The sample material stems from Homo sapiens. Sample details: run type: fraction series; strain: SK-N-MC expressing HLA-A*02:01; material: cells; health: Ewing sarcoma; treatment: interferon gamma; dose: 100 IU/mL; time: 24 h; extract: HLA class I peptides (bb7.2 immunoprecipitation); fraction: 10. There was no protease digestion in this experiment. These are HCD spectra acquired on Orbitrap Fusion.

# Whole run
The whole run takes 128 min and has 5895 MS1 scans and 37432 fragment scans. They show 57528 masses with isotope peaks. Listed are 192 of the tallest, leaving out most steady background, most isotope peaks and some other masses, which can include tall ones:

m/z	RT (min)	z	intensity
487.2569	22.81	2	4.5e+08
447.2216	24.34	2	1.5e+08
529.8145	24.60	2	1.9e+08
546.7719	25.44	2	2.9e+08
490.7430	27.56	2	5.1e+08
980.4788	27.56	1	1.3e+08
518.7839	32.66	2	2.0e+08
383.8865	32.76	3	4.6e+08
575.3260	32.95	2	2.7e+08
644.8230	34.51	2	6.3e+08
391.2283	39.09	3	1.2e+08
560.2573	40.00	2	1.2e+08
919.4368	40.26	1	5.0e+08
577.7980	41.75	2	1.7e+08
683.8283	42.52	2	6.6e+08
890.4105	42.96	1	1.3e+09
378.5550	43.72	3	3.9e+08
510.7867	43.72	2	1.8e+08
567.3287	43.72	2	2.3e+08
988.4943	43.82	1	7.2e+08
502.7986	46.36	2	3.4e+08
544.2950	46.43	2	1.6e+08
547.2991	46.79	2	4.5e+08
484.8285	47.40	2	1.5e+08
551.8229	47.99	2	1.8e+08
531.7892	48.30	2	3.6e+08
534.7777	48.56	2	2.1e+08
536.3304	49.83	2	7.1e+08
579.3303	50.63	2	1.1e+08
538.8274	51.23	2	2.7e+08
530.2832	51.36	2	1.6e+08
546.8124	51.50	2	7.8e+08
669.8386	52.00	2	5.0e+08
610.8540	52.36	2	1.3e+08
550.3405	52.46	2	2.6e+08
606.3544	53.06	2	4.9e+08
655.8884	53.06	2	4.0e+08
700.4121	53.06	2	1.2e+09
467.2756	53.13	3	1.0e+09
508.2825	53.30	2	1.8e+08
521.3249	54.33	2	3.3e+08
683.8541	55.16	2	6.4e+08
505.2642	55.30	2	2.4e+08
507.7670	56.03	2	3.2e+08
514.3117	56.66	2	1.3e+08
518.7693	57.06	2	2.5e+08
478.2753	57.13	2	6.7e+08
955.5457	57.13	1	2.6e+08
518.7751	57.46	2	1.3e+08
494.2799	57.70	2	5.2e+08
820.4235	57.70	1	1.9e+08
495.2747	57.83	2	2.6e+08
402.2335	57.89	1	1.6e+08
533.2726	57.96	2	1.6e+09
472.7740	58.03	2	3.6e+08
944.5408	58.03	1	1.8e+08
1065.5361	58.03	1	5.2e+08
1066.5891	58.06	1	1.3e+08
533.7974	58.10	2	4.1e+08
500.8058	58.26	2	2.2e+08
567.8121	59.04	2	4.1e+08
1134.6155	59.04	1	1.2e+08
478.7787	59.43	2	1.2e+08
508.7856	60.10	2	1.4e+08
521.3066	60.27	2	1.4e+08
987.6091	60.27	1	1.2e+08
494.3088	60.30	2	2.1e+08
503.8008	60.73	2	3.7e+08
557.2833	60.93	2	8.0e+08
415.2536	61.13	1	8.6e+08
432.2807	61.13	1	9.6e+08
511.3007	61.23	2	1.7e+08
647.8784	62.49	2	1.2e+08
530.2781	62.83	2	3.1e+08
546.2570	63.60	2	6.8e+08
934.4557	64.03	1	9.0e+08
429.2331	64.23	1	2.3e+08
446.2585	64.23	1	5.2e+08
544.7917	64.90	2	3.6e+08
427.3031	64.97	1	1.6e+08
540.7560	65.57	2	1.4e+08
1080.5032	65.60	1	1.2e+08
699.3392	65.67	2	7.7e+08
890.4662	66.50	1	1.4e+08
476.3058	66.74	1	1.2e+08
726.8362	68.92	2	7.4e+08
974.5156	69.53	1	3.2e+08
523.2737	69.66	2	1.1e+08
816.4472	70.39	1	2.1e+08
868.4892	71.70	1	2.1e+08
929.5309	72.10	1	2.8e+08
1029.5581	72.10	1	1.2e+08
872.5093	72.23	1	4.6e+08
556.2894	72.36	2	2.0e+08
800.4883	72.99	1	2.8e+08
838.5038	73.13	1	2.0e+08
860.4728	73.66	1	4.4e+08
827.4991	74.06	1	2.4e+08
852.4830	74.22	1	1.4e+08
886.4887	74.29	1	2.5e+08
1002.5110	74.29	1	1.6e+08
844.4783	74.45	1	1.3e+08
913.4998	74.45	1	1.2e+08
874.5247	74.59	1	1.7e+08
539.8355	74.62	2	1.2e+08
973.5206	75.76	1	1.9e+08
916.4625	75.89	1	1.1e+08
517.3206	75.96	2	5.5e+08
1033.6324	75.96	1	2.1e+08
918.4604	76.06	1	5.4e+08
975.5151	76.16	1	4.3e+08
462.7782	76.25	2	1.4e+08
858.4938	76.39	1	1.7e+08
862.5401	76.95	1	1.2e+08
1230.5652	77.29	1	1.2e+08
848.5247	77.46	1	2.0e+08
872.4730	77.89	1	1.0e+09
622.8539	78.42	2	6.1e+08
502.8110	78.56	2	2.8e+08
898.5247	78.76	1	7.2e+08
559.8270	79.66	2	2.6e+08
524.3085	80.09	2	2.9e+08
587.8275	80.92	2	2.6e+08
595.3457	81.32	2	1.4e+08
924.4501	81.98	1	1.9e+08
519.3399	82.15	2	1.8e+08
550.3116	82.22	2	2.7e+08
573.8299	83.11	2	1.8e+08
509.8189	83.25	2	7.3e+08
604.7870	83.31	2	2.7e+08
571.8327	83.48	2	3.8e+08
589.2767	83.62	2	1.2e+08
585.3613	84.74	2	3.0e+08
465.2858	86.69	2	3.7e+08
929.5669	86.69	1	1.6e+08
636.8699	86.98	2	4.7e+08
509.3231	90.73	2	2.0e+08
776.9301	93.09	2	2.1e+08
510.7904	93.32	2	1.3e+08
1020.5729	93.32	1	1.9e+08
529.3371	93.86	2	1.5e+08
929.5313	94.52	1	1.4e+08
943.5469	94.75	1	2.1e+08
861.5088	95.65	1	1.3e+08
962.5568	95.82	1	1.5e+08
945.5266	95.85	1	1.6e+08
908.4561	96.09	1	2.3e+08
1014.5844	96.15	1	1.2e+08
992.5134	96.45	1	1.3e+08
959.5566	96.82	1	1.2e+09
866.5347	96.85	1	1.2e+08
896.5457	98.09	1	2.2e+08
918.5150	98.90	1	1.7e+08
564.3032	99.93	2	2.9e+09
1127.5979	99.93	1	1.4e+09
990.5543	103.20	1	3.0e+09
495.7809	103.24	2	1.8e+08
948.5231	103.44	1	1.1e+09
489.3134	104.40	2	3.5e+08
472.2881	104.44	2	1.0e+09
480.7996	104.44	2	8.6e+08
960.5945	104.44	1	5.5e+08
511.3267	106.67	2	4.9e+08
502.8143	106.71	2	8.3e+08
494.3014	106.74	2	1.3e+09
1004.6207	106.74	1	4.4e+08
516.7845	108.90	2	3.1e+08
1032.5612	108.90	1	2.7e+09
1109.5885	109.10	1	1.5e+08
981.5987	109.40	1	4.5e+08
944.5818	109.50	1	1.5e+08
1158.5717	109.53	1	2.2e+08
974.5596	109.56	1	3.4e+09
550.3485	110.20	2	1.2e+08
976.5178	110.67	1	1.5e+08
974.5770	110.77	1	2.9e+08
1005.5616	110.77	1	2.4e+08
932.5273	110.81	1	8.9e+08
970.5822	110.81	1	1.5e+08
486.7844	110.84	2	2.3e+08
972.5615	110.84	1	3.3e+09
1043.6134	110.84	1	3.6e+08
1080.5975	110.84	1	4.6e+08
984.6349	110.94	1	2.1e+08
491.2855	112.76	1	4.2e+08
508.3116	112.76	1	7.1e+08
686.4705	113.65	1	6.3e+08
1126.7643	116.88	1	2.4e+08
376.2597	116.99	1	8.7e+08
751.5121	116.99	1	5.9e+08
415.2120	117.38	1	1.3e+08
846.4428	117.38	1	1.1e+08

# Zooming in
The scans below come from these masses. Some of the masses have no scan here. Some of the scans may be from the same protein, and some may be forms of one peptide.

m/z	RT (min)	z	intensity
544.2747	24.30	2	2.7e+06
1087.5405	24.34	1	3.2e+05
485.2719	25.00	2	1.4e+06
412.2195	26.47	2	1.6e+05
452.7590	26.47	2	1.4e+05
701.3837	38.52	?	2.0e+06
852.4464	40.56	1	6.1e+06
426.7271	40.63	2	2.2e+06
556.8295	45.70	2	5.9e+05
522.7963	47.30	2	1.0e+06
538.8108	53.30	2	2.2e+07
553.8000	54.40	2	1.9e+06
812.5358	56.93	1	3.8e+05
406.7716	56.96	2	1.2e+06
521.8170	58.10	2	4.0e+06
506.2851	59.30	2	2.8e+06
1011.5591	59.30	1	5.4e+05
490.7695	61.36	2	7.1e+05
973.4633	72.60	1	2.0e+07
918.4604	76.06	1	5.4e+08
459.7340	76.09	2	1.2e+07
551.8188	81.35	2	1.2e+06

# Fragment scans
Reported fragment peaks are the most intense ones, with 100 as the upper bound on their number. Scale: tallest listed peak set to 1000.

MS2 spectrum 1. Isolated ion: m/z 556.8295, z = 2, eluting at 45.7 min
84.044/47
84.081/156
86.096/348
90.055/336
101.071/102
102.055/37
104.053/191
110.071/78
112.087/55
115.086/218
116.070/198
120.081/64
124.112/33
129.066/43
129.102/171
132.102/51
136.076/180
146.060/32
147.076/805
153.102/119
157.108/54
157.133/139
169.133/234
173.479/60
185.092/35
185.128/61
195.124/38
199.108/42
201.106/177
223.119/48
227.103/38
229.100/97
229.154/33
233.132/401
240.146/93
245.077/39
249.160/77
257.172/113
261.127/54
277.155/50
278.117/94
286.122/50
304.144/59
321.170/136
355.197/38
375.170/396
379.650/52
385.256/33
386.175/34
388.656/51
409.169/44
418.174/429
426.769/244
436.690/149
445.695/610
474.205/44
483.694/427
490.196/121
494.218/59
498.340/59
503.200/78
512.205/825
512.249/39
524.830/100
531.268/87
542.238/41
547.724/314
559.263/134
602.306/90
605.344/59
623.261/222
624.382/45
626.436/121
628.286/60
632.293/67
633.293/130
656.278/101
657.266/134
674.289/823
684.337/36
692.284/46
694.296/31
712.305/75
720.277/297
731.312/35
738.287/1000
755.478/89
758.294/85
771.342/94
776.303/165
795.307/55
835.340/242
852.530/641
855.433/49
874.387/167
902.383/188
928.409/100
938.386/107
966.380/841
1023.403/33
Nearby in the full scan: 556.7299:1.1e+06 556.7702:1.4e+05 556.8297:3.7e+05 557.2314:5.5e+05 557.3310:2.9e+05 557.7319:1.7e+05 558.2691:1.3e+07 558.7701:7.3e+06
Best hit: M[Oxidation]LPEKLRPL (confidence 90%)
Assignments:
y7+ 852.530
a2+ 233.132
Imm-L/I 86.096
y7++ 426.769
Imm-M 104.053
Imm-K-NH3 84.081
y5+ 626.436
precursor-CH4SO++ 524.830
y6+ 755.478
y4+ 498.340
Imm-R-NH3 112.087
b2+ 261.127
y1+ 132.102
Imm-E-H2O 84.044
Imm-E 102.055
y2+ 229.154
y3+ 385.256

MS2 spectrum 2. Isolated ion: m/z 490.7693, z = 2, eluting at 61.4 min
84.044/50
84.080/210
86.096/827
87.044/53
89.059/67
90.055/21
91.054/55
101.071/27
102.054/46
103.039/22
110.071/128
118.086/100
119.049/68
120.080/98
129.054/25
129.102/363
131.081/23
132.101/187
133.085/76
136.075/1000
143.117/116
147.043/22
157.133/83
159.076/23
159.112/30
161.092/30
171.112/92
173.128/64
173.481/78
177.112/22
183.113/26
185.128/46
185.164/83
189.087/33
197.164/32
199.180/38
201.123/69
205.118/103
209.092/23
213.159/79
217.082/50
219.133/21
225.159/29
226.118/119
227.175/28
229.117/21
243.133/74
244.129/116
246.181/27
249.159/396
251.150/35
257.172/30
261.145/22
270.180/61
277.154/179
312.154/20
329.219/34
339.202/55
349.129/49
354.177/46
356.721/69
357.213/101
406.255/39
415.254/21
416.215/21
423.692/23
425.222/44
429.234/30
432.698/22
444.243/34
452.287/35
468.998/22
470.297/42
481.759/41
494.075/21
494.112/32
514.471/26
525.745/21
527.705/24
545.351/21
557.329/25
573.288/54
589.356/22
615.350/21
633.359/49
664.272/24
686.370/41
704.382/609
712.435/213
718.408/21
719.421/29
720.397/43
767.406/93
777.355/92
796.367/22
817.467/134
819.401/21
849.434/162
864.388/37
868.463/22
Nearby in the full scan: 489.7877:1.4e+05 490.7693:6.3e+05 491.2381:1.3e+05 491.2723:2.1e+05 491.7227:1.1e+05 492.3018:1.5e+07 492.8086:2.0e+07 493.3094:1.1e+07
Best hit: YLDKISEL (confidence 99%)
Assignments:
Imm-Y 136.075
Imm-L/I 86.096
y6+ 704.382
a2+ 249.159
Imm-K-NH3 84.080
y1+ 132.101
b2+ 277.154
b7+ 849.434
y7+ 817.467
DK internal 244.129
LDK internal 357.213
y2-H2O+ 243.133
IS internal 201.123
IS-CO internal 173.128
SE internal 217.082
Imm-E-H2O 84.044
b5+ 633.359
Imm-E 102.054
b7++ 425.222
b6+ 720.397
LDKI internal 470.297
y6-H2O+ 686.370
precursor-H2O++ 481.759
KIS internal 329.219
DKIS internal 444.243
SE-CO internal 189.087
IS-H2O internal 183.113
y2+ 261.145
y5+ 589.356
b5-H2O+ 615.350
b7-H2O++ 416.215
LD internal 229.117

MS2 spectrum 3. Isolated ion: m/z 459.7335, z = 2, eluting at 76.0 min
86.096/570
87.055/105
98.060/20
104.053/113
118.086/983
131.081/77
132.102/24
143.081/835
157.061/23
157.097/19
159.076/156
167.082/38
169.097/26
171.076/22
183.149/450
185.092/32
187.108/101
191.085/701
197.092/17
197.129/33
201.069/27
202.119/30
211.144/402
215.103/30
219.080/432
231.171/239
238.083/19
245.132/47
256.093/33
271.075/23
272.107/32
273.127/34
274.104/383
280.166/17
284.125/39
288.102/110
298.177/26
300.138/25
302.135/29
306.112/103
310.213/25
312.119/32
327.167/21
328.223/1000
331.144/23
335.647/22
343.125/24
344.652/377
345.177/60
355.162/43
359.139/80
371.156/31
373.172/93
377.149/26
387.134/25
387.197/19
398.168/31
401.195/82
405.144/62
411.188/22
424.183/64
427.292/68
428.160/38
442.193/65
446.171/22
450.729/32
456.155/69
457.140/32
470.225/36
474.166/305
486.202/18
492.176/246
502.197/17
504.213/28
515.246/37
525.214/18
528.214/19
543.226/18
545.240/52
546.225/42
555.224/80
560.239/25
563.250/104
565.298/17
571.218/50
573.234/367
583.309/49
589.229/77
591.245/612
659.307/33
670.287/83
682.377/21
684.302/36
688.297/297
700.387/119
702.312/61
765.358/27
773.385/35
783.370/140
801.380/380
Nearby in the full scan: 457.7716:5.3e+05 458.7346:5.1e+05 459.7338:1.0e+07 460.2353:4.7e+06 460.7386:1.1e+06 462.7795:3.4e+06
Best hit: SMSADVPLV (confidence 99%)
Assignments:
y3+ 328.223
y1+ 118.086
a2+ 191.085
b6+ 591.245
Imm-L/I 86.096
PL-CO internal 183.149
b2+ 219.080
PL internal 211.144
SAD internal 274.104
b8+ 801.380
b6-H2O+ 573.234
b5-H2O+ 474.166
b7+ 688.297
b5+ 492.176
y2+ 231.171
SA internal 159.076
b8-H2O+ 783.370
y7+ 700.387
Imm-M 104.053
b3-H2O+ 288.102
a6+ 563.250
b3+ 306.112
DV-CO internal 187.108
SADV internal 373.172
b7-H2O+ 670.287
b4-H2O+ 359.139
SA-CO internal 131.081
y4+ 427.292
MSAD internal 405.144
a8+ 773.385
SAD-H2O internal 256.093
VP internal 197.129
precursor-H2O++ 450.729
DV internal 215.103
b2-H2O+ 201.069
b4+ 377.149
y3-H2O+ 310.213
y7-H2O+ 682.377

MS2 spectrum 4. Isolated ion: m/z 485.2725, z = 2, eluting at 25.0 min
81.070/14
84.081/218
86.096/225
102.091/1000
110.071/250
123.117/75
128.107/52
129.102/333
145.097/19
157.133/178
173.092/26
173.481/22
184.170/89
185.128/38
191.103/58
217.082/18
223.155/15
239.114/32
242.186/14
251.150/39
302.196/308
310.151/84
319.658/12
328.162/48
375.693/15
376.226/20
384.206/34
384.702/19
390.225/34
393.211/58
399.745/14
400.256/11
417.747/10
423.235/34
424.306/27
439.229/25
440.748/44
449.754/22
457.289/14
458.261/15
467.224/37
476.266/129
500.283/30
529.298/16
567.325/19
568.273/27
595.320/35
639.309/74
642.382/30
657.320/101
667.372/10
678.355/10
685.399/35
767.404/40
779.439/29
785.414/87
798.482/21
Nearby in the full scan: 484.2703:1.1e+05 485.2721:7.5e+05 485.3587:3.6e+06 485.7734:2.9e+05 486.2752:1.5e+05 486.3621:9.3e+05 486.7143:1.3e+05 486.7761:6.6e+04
Best hit: ALKSELHTA (confidence 99%)
Assignments:
Imm-H 110.071
Imm-L/I 86.096
Imm-K-NH3 84.081
a2+ 157.133
precursor-H2O++ 476.266
y6+ 657.320
y7+ 785.414
y3-H2O+ 310.151
y6-H2O+ 639.309
y2+ 191.103
y7++ 393.211
y3+ 328.162
b8++ 440.748
y7-H2O+ 767.404
b2+ 185.128
SELH internal 467.224
y7-H2O++ 384.206
y4-H2O+ 423.235
b7++ 390.225
b6+ 642.382
b7+ 779.439
y2-H2O+ 173.092
y8++ 449.754
y7-NH3++ 384.702
b5+ 529.298
LKSE internal 458.261
b4+ 400.256

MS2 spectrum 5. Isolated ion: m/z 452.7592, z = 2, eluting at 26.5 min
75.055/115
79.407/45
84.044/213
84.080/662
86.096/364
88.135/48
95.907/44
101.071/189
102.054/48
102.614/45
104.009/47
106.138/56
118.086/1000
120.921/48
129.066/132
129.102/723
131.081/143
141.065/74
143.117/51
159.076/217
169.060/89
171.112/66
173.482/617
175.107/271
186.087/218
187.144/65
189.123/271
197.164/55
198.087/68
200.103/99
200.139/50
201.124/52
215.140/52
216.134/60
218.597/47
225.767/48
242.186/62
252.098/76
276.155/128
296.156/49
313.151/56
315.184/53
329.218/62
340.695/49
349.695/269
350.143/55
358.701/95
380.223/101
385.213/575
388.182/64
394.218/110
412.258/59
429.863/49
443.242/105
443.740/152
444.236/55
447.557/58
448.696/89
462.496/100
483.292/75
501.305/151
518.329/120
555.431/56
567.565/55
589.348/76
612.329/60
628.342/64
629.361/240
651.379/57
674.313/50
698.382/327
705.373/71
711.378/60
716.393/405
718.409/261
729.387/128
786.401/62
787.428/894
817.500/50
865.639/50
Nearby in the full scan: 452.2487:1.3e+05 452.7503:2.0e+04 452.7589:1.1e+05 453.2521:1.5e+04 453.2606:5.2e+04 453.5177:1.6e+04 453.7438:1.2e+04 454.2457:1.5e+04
Best hit: KLSTAQSAV (confidence 99%)
Assignments:
y1+ 118.086
b8+ 787.428
Imm-K-NH3 84.080
b8-H2O++ 385.213
b7+ 716.393
Imm-L/I 86.096
b7-H2O+ 698.382
y2+ 189.123
b7-H2O++ 349.695
b6+ 629.361
SA internal 159.076
Imm-Q-NH3 84.044
Imm-Q 101.071
b5+ 501.305
SA-CO internal 131.081
y3+ 276.155
b8++ 394.218
AQ internal 200.103
b7++ 358.701
b5-H2O+ 483.292
SA-H2O internal 141.065
y2-H2O+ 171.112
STAQ internal 388.182
b2+ 242.186
b3+ 329.218
b6-NH3+ 612.329
b4-H2O+ 412.258
b6++ 315.184
LS internal 201.124

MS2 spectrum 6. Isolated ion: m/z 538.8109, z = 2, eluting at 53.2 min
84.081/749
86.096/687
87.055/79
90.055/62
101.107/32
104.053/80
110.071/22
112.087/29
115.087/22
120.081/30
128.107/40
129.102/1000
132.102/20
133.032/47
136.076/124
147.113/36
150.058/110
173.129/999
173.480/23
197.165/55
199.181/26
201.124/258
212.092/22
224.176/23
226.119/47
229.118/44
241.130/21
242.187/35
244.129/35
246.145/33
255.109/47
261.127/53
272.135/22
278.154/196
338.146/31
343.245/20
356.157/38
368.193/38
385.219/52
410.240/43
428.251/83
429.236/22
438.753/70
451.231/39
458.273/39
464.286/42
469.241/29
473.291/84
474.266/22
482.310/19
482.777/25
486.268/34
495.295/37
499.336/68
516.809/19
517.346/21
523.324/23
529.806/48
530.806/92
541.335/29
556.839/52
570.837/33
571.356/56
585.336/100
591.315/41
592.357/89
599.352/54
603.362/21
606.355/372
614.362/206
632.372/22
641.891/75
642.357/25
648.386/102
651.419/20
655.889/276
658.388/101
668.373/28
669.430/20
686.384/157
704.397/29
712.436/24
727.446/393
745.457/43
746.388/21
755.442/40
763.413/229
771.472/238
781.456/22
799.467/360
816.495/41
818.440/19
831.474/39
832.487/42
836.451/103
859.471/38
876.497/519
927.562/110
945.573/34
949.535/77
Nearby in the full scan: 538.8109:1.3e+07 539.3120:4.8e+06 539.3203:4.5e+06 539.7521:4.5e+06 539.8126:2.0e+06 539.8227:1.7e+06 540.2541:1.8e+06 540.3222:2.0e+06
Best hit: SLIDRTIKM (confidence 99%)
Assignments:
a2+ 173.129
Imm-K-NH3 84.081
Imm-L/I 86.096
y7+ 876.497
b7+ 799.467
b2+ 201.124
a7+ 771.472
y6+ 763.413
y2+ 278.154
b6+ 686.384
y1+ 150.058
b8+ 927.562
y5+ 648.386
a6+ 658.388
b5+ 585.336
Imm-M 104.053
y7++ 438.753
RTIK internal 499.336
y2-NH3+ 261.127
IDR internal 385.219
precursor-H2O++ 529.806
ID internal 229.118
b8++ 464.286
y7-NH3+ 859.471
y8++ 495.295
IDRT internal 486.268
Imm-K 101.107
Imm-R-NH3 112.087
b6-H2O+ 668.373
DR internal 272.135
b4+ 429.236
b7-H2O+ 781.456
y6-NH3+ 746.388
Looks chimeric with: KLADKLYNL, charge 2, m/z 539.32; its peaks: y1+ 132.102, b2+ 242.187, y2+ 246.145, b4+ 428.251, b6+ 669.430, y7+ 836.451, y8+ 949.535

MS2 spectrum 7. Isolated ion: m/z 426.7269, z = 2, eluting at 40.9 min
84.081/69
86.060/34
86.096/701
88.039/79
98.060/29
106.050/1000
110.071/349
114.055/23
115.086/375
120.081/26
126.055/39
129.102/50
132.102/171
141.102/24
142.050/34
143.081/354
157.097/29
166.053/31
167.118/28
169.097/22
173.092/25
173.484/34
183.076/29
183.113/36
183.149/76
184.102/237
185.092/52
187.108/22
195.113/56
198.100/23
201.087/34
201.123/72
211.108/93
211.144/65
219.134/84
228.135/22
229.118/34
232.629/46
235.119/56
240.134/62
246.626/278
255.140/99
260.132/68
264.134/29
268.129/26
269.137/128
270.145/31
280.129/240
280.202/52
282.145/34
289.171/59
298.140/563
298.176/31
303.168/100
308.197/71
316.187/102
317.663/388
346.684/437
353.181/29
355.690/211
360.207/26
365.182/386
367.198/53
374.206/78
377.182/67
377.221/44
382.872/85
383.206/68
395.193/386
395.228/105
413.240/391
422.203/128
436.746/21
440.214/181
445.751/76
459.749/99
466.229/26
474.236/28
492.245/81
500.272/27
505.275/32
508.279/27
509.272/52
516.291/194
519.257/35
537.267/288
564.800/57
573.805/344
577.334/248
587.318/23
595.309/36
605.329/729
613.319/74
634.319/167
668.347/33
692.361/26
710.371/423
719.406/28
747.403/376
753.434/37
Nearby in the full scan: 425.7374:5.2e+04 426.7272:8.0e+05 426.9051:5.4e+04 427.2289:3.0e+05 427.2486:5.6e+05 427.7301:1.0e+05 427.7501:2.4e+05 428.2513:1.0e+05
Best hit: SPPASPPLS (confidence 98%)
Assignments:
y1+ 106.050
Imm-L/I 86.096
y4+ 413.240
b8+ 747.403
b6+ 537.267
b5+ 440.214
b7+ 634.319
b5-H2O+ 422.203
y4-H2O+ 395.228
y3+ 316.187
y2+ 219.134
y1-H2O+ 88.039
y2-H2O+ 201.123
PPL internal 308.197
a6+ 509.272
b2+ 185.092
b6-H2O+ 519.257
b3+ 282.145
y3-H2O+ 298.176
a2+ 157.097
b4+ 353.181
b3-H2O+ 264.134
a8+ 719.406
y5+ 500.272

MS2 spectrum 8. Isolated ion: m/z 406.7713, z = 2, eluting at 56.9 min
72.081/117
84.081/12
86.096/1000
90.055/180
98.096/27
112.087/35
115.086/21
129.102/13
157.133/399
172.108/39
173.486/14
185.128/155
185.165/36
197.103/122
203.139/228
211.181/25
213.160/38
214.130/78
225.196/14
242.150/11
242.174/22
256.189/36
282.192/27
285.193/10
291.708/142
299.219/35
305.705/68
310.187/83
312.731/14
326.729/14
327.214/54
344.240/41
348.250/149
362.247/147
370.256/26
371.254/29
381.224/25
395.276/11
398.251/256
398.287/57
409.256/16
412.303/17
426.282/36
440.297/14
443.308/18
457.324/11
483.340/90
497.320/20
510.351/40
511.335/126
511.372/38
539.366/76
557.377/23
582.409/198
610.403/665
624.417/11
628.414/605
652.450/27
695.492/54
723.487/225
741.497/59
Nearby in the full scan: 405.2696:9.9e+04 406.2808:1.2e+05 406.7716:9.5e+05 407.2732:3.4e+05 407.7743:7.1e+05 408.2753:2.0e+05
Best hit: ALGRIVLA (confidence 98%)
Assignments:
Imm-L/I 86.096
b6+ 610.403
y6+ 628.414
a2+ 157.133
b4+ 398.251
y2+ 203.139
b7+ 723.487
a6+ 582.409
y1+ 90.055
b2+ 185.128
b7++ 362.247
b5+ 511.335
Imm-V 72.081
a5+ 483.340
GR internal 214.130
b6++ 305.705
y7+ 741.497
a7+ 695.492
LGR internal 327.214
IV internal 213.160
GRIV internal 426.282
IV-CO internal 185.165
Imm-R-NH3 112.087
y7++ 371.254
a4+ 370.256
b4-NH3+ 381.224
LGRI internal 440.297
b3+ 242.150

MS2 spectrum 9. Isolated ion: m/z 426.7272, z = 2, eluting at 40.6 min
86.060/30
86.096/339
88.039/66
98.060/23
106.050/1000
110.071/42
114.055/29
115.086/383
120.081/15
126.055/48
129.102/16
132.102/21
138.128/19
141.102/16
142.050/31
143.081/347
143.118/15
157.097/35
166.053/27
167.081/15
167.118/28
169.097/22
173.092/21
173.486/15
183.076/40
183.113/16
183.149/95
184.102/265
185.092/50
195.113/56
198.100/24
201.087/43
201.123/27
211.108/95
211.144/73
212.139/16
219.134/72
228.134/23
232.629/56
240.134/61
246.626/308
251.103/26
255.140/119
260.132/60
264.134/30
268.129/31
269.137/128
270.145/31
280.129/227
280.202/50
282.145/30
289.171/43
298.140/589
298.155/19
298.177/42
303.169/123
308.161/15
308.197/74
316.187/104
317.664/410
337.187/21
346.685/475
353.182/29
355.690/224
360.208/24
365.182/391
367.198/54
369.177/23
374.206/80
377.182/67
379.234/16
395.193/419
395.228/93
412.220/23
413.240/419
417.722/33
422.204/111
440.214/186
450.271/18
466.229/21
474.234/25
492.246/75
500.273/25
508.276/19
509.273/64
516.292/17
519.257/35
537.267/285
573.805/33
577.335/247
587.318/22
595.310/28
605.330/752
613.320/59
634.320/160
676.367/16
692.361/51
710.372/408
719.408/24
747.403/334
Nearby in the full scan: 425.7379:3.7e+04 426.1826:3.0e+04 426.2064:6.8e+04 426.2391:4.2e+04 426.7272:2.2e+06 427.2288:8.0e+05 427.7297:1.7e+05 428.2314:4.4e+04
Same precursor as scan 7 and at about the same time. Shared peaks include scan 7's b6+, b7+, b8+, y1+, y2+, y3+, y4+ and y5+.
Best hit: SPPASPPLS (confidence 98%)
Assignments:
y1+ 106.050
y4+ 413.240
Imm-L/I 86.096
b8+ 747.403
b6+ 537.267
b5+ 440.214
b7+ 634.320
b5-H2O+ 422.204
y3+ 316.187
y4-H2O+ 395.228
PPL internal 308.197
y2+ 219.134
y1-H2O+ 88.039
a6+ 509.273
b2+ 185.092
y3-H2O+ 298.177
b6-H2O+ 519.257
a2+ 157.097
precursor-H2O++ 417.722
b3+ 282.145
b3-H2O+ 264.134
b4+ 353.182
y2-H2O+ 201.123
y5+ 500.273
a8+ 719.408
a5+ 412.220
b2-H2O+ 167.081

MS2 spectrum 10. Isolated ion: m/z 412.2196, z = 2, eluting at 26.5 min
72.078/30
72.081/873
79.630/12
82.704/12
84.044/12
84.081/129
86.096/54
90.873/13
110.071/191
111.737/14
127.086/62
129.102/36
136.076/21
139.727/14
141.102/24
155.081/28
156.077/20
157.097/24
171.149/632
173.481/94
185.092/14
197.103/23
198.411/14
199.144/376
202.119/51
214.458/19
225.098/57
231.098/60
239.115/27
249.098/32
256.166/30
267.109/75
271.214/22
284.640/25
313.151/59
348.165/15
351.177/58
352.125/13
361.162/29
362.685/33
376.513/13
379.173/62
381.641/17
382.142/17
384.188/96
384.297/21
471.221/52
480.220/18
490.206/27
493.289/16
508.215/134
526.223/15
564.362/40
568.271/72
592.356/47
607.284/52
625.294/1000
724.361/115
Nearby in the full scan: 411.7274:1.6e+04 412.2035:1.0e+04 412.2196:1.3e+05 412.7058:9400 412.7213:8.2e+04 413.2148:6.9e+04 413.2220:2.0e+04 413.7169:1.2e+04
Best hit: VVGPSHEV (confidence 90%)
Assignments:
y6+ 625.294
Imm-V 72.081
a2+ 171.149
b2+ 199.144
Imm-H 110.071
y7+ 724.361
y3+ 384.188
HE internal 267.109
y5+ 568.271
GP-CO internal 127.086
GPSH internal 379.173
y6++ 313.151
SH internal 225.098
y6-H2O+ 607.284
y4+ 471.221
VG-CO internal 129.102
y7++ 362.685
HE-H2O internal 249.098
b3+ 256.166
GP internal 155.081
HE-CO internal 239.115
y5++ 284.640
VG internal 157.097
SH-CO internal 197.103
PS internal 185.092
Imm-E-H2O 84.044

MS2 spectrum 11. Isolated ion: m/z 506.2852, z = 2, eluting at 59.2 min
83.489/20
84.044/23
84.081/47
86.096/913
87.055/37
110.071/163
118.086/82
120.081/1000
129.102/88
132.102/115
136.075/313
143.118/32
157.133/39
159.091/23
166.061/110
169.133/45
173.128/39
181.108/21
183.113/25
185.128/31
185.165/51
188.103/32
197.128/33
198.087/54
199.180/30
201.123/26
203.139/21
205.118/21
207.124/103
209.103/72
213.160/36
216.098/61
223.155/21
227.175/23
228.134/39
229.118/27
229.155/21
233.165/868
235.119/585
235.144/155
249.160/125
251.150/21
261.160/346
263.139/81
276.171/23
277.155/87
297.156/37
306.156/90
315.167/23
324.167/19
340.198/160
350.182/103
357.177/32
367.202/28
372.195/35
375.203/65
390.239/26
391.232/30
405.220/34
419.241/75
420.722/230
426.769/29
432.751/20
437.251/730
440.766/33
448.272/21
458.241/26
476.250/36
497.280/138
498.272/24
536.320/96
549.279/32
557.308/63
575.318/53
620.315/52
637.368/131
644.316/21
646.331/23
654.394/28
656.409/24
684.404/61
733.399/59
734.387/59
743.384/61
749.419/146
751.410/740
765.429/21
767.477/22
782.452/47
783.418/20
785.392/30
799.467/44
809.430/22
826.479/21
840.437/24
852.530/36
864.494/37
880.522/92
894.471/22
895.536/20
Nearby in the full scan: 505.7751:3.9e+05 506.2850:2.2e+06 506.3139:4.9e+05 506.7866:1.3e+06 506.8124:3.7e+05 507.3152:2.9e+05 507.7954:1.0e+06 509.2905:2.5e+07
Best hit: FINTVPHAL (confidence 99%)
Assignments:
Imm-F 120.081
Imm-L/I 86.096
a2+ 233.165
y7+ 751.410
y4+ 437.251
PH internal 235.119
b2+ 261.160
Imm-H 110.071
y3+ 340.198
precursor-H2O++ 497.280
y6+ 637.368
y1+ 132.102
PH-CO internal 207.124
y5+ 536.320
PHA internal 306.156
y4-H2O+ 419.241
HA internal 209.103
b3+ 375.203
b5-H2O+ 557.308
NT internal 216.098
y7-H2O+ 733.399
y7-NH3+ 734.387
NT-H2O internal 198.087
b5+ 575.318
VP-CO internal 169.133
TV-CO internal 173.128
IN internal 228.134
NTV-H2O internal 297.156
Imm-N 87.055
y8+ 864.494
b4+ 476.250
b7++ 405.220
VP internal 197.128
NT-CO internal 188.103
y2-H2O+ 185.128
y7-H2O++ 367.202
b4-H2O+ 458.241
TV internal 201.123
TV-H2O internal 183.113
NTV internal 315.167
b7+ 809.430
y2+ 203.139
HA-CO internal 181.108
y8++ 432.751

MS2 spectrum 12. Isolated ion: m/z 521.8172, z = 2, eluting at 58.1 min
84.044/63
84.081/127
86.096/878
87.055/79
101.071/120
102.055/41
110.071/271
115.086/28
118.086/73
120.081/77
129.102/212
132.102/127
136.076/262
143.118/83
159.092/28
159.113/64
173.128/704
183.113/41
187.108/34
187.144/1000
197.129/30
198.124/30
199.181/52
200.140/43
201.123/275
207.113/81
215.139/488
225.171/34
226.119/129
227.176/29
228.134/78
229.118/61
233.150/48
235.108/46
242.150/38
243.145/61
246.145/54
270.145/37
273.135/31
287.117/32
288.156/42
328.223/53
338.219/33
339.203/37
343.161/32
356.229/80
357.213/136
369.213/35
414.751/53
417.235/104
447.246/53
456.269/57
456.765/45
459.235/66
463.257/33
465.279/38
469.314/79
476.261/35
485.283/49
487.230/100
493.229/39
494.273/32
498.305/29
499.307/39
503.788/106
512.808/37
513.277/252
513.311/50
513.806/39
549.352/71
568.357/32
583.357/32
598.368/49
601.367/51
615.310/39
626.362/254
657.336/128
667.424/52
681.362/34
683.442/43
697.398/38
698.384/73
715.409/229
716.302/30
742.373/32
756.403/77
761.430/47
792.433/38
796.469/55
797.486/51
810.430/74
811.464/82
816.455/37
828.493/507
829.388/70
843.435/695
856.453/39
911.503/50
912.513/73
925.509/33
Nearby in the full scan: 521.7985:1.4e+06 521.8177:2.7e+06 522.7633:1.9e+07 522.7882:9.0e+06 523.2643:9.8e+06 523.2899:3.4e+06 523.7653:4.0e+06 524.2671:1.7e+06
Best hit: TLINKINNL (confidence 99%)
Assignments:
a2+ 187.144
Imm-L/I 86.096
y7+ 828.493
b2+ 215.139
y6+ 715.409
y1+ 132.102
Imm-K-NH3 84.081
y7-NH3+ 811.464
INK internal 356.229
Imm-N 87.055
LINK internal 469.314
y2-H2O+ 228.134
y6-NH3+ 698.384
y2-NH3+ 229.118
b8++ 456.269
y2+ 246.145
y7++ 414.751
b3+ 328.223
y5+ 601.367
b7+ 797.486
b6+ 683.442
precursor-H2O++ 512.808
y3-NH3+ 343.161
b2-H2O+ 197.129

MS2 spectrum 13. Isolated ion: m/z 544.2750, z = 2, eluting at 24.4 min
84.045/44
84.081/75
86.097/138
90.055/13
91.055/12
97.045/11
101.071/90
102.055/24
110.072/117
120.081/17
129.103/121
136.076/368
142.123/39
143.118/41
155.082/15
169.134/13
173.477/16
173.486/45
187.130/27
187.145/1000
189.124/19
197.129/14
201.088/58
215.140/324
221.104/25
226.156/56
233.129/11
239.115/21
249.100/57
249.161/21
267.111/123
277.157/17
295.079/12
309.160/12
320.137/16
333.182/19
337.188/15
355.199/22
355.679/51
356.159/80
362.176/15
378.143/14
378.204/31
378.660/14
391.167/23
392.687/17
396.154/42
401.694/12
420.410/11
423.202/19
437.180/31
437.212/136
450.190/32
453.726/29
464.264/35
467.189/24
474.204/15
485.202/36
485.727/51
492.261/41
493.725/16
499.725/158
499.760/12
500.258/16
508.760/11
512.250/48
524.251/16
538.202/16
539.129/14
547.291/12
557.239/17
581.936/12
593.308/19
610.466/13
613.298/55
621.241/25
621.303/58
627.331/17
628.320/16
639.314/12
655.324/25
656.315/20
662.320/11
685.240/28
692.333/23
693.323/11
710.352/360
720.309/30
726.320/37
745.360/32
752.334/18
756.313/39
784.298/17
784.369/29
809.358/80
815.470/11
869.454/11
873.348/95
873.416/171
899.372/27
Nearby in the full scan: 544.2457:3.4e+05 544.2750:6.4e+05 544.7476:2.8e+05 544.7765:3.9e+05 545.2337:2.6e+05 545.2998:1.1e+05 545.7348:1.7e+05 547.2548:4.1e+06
Best hit: TLYPKEHEA (confidence 99%)
Assignments:
a2+ 187.145
Imm-Y 136.076
y6+ 710.352
b2+ 215.140
y7+ 873.416
Imm-L/I 86.097
y7++ 437.212
EH internal 267.111
Imm-H 110.072
y3+ 356.159
Imm-K-NH3 84.081
y2-H2O+ 201.088
PKEHE internal 621.303
EH-H2O internal 249.100
PK internal 226.156
y5+ 613.298
y6++ 355.679
Imm-E-H2O 84.045
EHE internal 396.154
PKEH internal 492.261
y4+ 485.202
b3+ 378.204
Imm-E 102.055
y4-H2O+ 467.189
PKE internal 355.199
LY-CO internal 249.161
EH-CO internal 239.115
LY internal 277.157
KEHE internal 524.251
PKE-H2O internal 337.188
EHE-H2O internal 378.143
b2-H2O+ 197.129
y1+ 90.055
b7+ 869.454
y6-NH3+ 693.323

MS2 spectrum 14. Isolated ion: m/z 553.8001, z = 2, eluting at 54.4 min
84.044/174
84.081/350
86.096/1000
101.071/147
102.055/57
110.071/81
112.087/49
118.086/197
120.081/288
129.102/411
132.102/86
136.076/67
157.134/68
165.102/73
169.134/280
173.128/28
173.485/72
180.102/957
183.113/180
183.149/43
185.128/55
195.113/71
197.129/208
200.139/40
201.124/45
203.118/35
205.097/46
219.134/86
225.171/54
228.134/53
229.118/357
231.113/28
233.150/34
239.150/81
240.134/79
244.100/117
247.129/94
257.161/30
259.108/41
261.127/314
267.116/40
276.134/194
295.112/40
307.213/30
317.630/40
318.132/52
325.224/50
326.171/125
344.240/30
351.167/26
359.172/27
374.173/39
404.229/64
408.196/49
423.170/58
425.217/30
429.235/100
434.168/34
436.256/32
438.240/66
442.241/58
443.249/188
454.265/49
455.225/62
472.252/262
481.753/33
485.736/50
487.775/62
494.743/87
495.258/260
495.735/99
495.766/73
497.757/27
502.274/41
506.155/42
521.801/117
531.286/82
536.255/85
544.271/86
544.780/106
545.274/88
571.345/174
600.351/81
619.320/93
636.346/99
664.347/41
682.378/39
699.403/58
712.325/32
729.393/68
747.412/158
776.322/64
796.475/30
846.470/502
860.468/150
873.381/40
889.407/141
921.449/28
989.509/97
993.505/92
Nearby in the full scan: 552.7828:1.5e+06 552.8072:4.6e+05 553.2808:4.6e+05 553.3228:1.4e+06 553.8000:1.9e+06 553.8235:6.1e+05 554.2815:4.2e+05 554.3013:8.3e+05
Best hit: IM[Oxidation]FQKPVEV (confidence 99%)
Assignments:
Imm-L/I 86.096
y7+ 846.470
y2-H2O+ 229.118
Imm-K-NH3 84.081
b2+ 261.127
Imm-F 120.081
b4-CH4SO+ 472.252
b8++ 495.258
b2-CH4SO+ 197.129
y1+ 118.086
y4+ 443.249
Imm-E-H2O 84.044
y5+ 571.345
b7+ 860.468
Imm-Q 101.071
PVE internal 326.171
precursor-CH4SO++ 521.801
b8+ 989.509
y2+ 247.129
y8+ 993.505
b4+ 536.255
b5-CH4SO+ 600.351
FQK internal 404.229
y6+ 699.403
M[Oxidation]FQ internal 423.170
Imm-E 102.055
KPV internal 325.224
KPVE internal 454.265
b3+ 408.196
b5+ 664.347
y6-NH3+ 682.378
b7-CH4SO+ 796.475

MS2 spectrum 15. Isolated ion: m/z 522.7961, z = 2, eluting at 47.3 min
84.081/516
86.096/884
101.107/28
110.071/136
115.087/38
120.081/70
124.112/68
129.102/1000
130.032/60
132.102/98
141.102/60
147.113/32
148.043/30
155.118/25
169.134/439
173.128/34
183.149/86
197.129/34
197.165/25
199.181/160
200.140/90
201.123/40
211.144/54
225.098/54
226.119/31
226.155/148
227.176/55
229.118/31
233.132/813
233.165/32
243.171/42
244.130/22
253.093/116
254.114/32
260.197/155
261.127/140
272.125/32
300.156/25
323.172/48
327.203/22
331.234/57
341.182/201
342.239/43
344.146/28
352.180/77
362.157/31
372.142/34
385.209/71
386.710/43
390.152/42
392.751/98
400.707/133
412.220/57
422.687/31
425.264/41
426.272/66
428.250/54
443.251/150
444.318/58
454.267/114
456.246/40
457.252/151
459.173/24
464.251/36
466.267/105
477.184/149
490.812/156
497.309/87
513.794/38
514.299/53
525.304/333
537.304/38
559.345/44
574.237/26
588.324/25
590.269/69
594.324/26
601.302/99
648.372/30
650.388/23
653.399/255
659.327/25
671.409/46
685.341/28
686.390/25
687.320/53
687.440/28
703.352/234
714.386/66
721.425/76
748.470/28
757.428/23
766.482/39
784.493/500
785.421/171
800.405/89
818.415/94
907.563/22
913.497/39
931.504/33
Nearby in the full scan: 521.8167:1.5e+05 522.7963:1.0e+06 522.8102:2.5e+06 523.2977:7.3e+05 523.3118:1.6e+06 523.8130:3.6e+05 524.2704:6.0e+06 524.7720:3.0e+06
Best hit: ILSHHDPLL (confidence 99%)
Assignments:
Imm-L/I 86.096
b6+ 703.352
a2+ 199.181
b8++ 457.252
SHHD internal 477.184
Imm-H 110.071
b7++ 400.707
y1+ 132.102
y7+ 818.415
b7+ 800.405
b6++ 352.180
b2+ 227.176
y3+ 342.239
HHD internal 390.152
b8+ 913.497
precursor-H2O++ 513.794
y8+ 931.504
SHH internal 362.157
SHH-H2O internal 344.146
b6-H2O+ 685.341
y5+ 594.324
b5+ 588.324
Looks chimeric with: M[Oxidation]LPKDIAKL, charge 2, m/z 522.81; its peaks: y2+ 260.197, b2+ 261.127, y3+ 331.234, y4+ 444.318, y5+ 559.345, b5+ 601.302, y6+ 687.440, b6+ 714.386, y7+ 784.493, b7+ 785.421

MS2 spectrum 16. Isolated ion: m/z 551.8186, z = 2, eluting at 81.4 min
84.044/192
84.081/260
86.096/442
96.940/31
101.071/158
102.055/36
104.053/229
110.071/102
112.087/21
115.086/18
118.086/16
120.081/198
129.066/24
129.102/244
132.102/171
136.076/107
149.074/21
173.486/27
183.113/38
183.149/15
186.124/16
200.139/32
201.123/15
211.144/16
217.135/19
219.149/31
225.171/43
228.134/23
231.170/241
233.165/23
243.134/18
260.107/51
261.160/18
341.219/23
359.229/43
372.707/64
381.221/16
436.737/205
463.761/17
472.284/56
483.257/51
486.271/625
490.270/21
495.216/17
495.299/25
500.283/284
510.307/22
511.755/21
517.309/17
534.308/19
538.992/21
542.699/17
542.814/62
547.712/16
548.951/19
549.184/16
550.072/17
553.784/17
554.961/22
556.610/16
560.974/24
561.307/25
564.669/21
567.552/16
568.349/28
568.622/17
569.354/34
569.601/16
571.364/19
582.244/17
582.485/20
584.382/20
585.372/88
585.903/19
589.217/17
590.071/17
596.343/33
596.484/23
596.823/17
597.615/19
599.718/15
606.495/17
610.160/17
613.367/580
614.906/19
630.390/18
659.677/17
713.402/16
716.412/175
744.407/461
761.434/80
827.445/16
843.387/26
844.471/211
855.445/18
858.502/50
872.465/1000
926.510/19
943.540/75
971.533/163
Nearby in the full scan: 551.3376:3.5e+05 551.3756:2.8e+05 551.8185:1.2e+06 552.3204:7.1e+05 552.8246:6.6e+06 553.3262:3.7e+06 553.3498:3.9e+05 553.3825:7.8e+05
Best hit: RITELMQVL (confidence 99%)
Assignments:
b7+ 872.465
b8++ 486.271
b5+ 613.367
b6+ 744.407
Imm-L/I 86.096
b4+ 500.283
y2+ 231.170
Imm-M 104.053
a7+ 844.471
b7++ 436.737
Imm-E-H2O 84.044
a6+ 716.412
y1+ 132.102
b8+ 971.533
Imm-Q 101.071
a5+ 585.372
a8+ 943.540
b6++ 372.707
precursor-H2O++ 542.814
a4+ 472.284
MQ internal 260.107
b4-NH3+ 483.257
y3+ 359.229
Imm-E 102.055
b5-NH3+ 596.343
QV-CO internal 200.139
QV internal 228.134
y3-H2O+ 341.219
Imm-R-NH3 112.087
y4+ 490.270
EL internal 243.134
b7-NH3+ 855.445

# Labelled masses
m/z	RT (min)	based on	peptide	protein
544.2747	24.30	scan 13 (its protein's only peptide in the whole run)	TLYPKEHEA	C1R (rests on one peptide)
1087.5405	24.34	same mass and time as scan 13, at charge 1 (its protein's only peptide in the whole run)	TLYPKEHEA	C1R (rests on one peptide)
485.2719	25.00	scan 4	ALKSELHTA	CCDC171
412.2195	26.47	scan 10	VVGPSHEV	QSER1
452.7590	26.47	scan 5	KLSTAQSAV	MPC2
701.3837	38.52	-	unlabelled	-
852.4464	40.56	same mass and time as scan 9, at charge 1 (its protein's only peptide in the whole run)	SPPASPPLS	PRR36 (rests on one peptide)
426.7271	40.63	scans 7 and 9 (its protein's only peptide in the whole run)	SPPASPPLS	PRR36 (rests on one peptide)
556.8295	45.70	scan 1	M[Oxidation]LPEKLRPL	MPC2
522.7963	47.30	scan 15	ILSHHDPLL	QSER1
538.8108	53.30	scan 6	SLIDRTIKM	TMEM209
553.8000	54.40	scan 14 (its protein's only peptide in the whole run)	IM[Oxidation]FQKPVEV	ACOT9 (rests on one peptide)
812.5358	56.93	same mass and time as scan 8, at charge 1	ALGRIVLA	ABCD3
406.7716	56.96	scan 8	ALGRIVLA	ABCD3
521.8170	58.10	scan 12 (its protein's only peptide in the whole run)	TLINKINNL	YAE1 (rests on one peptide)
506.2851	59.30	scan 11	FINTVPHAL	CCDC171
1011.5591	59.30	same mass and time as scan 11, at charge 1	FINTVPHAL	CCDC171
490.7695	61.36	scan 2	YLDKISEL	OBI1
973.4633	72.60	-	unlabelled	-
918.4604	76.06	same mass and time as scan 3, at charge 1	SMSADVPLV	PCNA
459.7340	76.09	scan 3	SMSADVPLV	PCNA
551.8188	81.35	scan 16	RITELMQVL	ABCD3

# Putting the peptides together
- Scans 1 and 5: 2 peptides of Mitochondrial pyruvate carrier 2 (MPC2, O95563). These scans cover residues 23-31 and 66-74 of its 127 residues.
- Scans 4 and 11: 2 peptides of Coiled-coil domain-containing protein 171 (CCDC171, Q6TFL3). These scans cover residues 1233-1241 and 1296-1304 of its 1326 residues.
- Scans 8 and 16: 2 peptides of ATP-binding cassette sub-family D member 3 (ABCD3, P28288). These scans cover residues 370-377 and 390-398 of its 659 residues.
- Scans 10 and 15: 2 peptides of Glutamine and serine-rich protein 1 (QSER1, Q2KHR3). These scans cover residues 92-100 and 962-969 of its 1735 residues.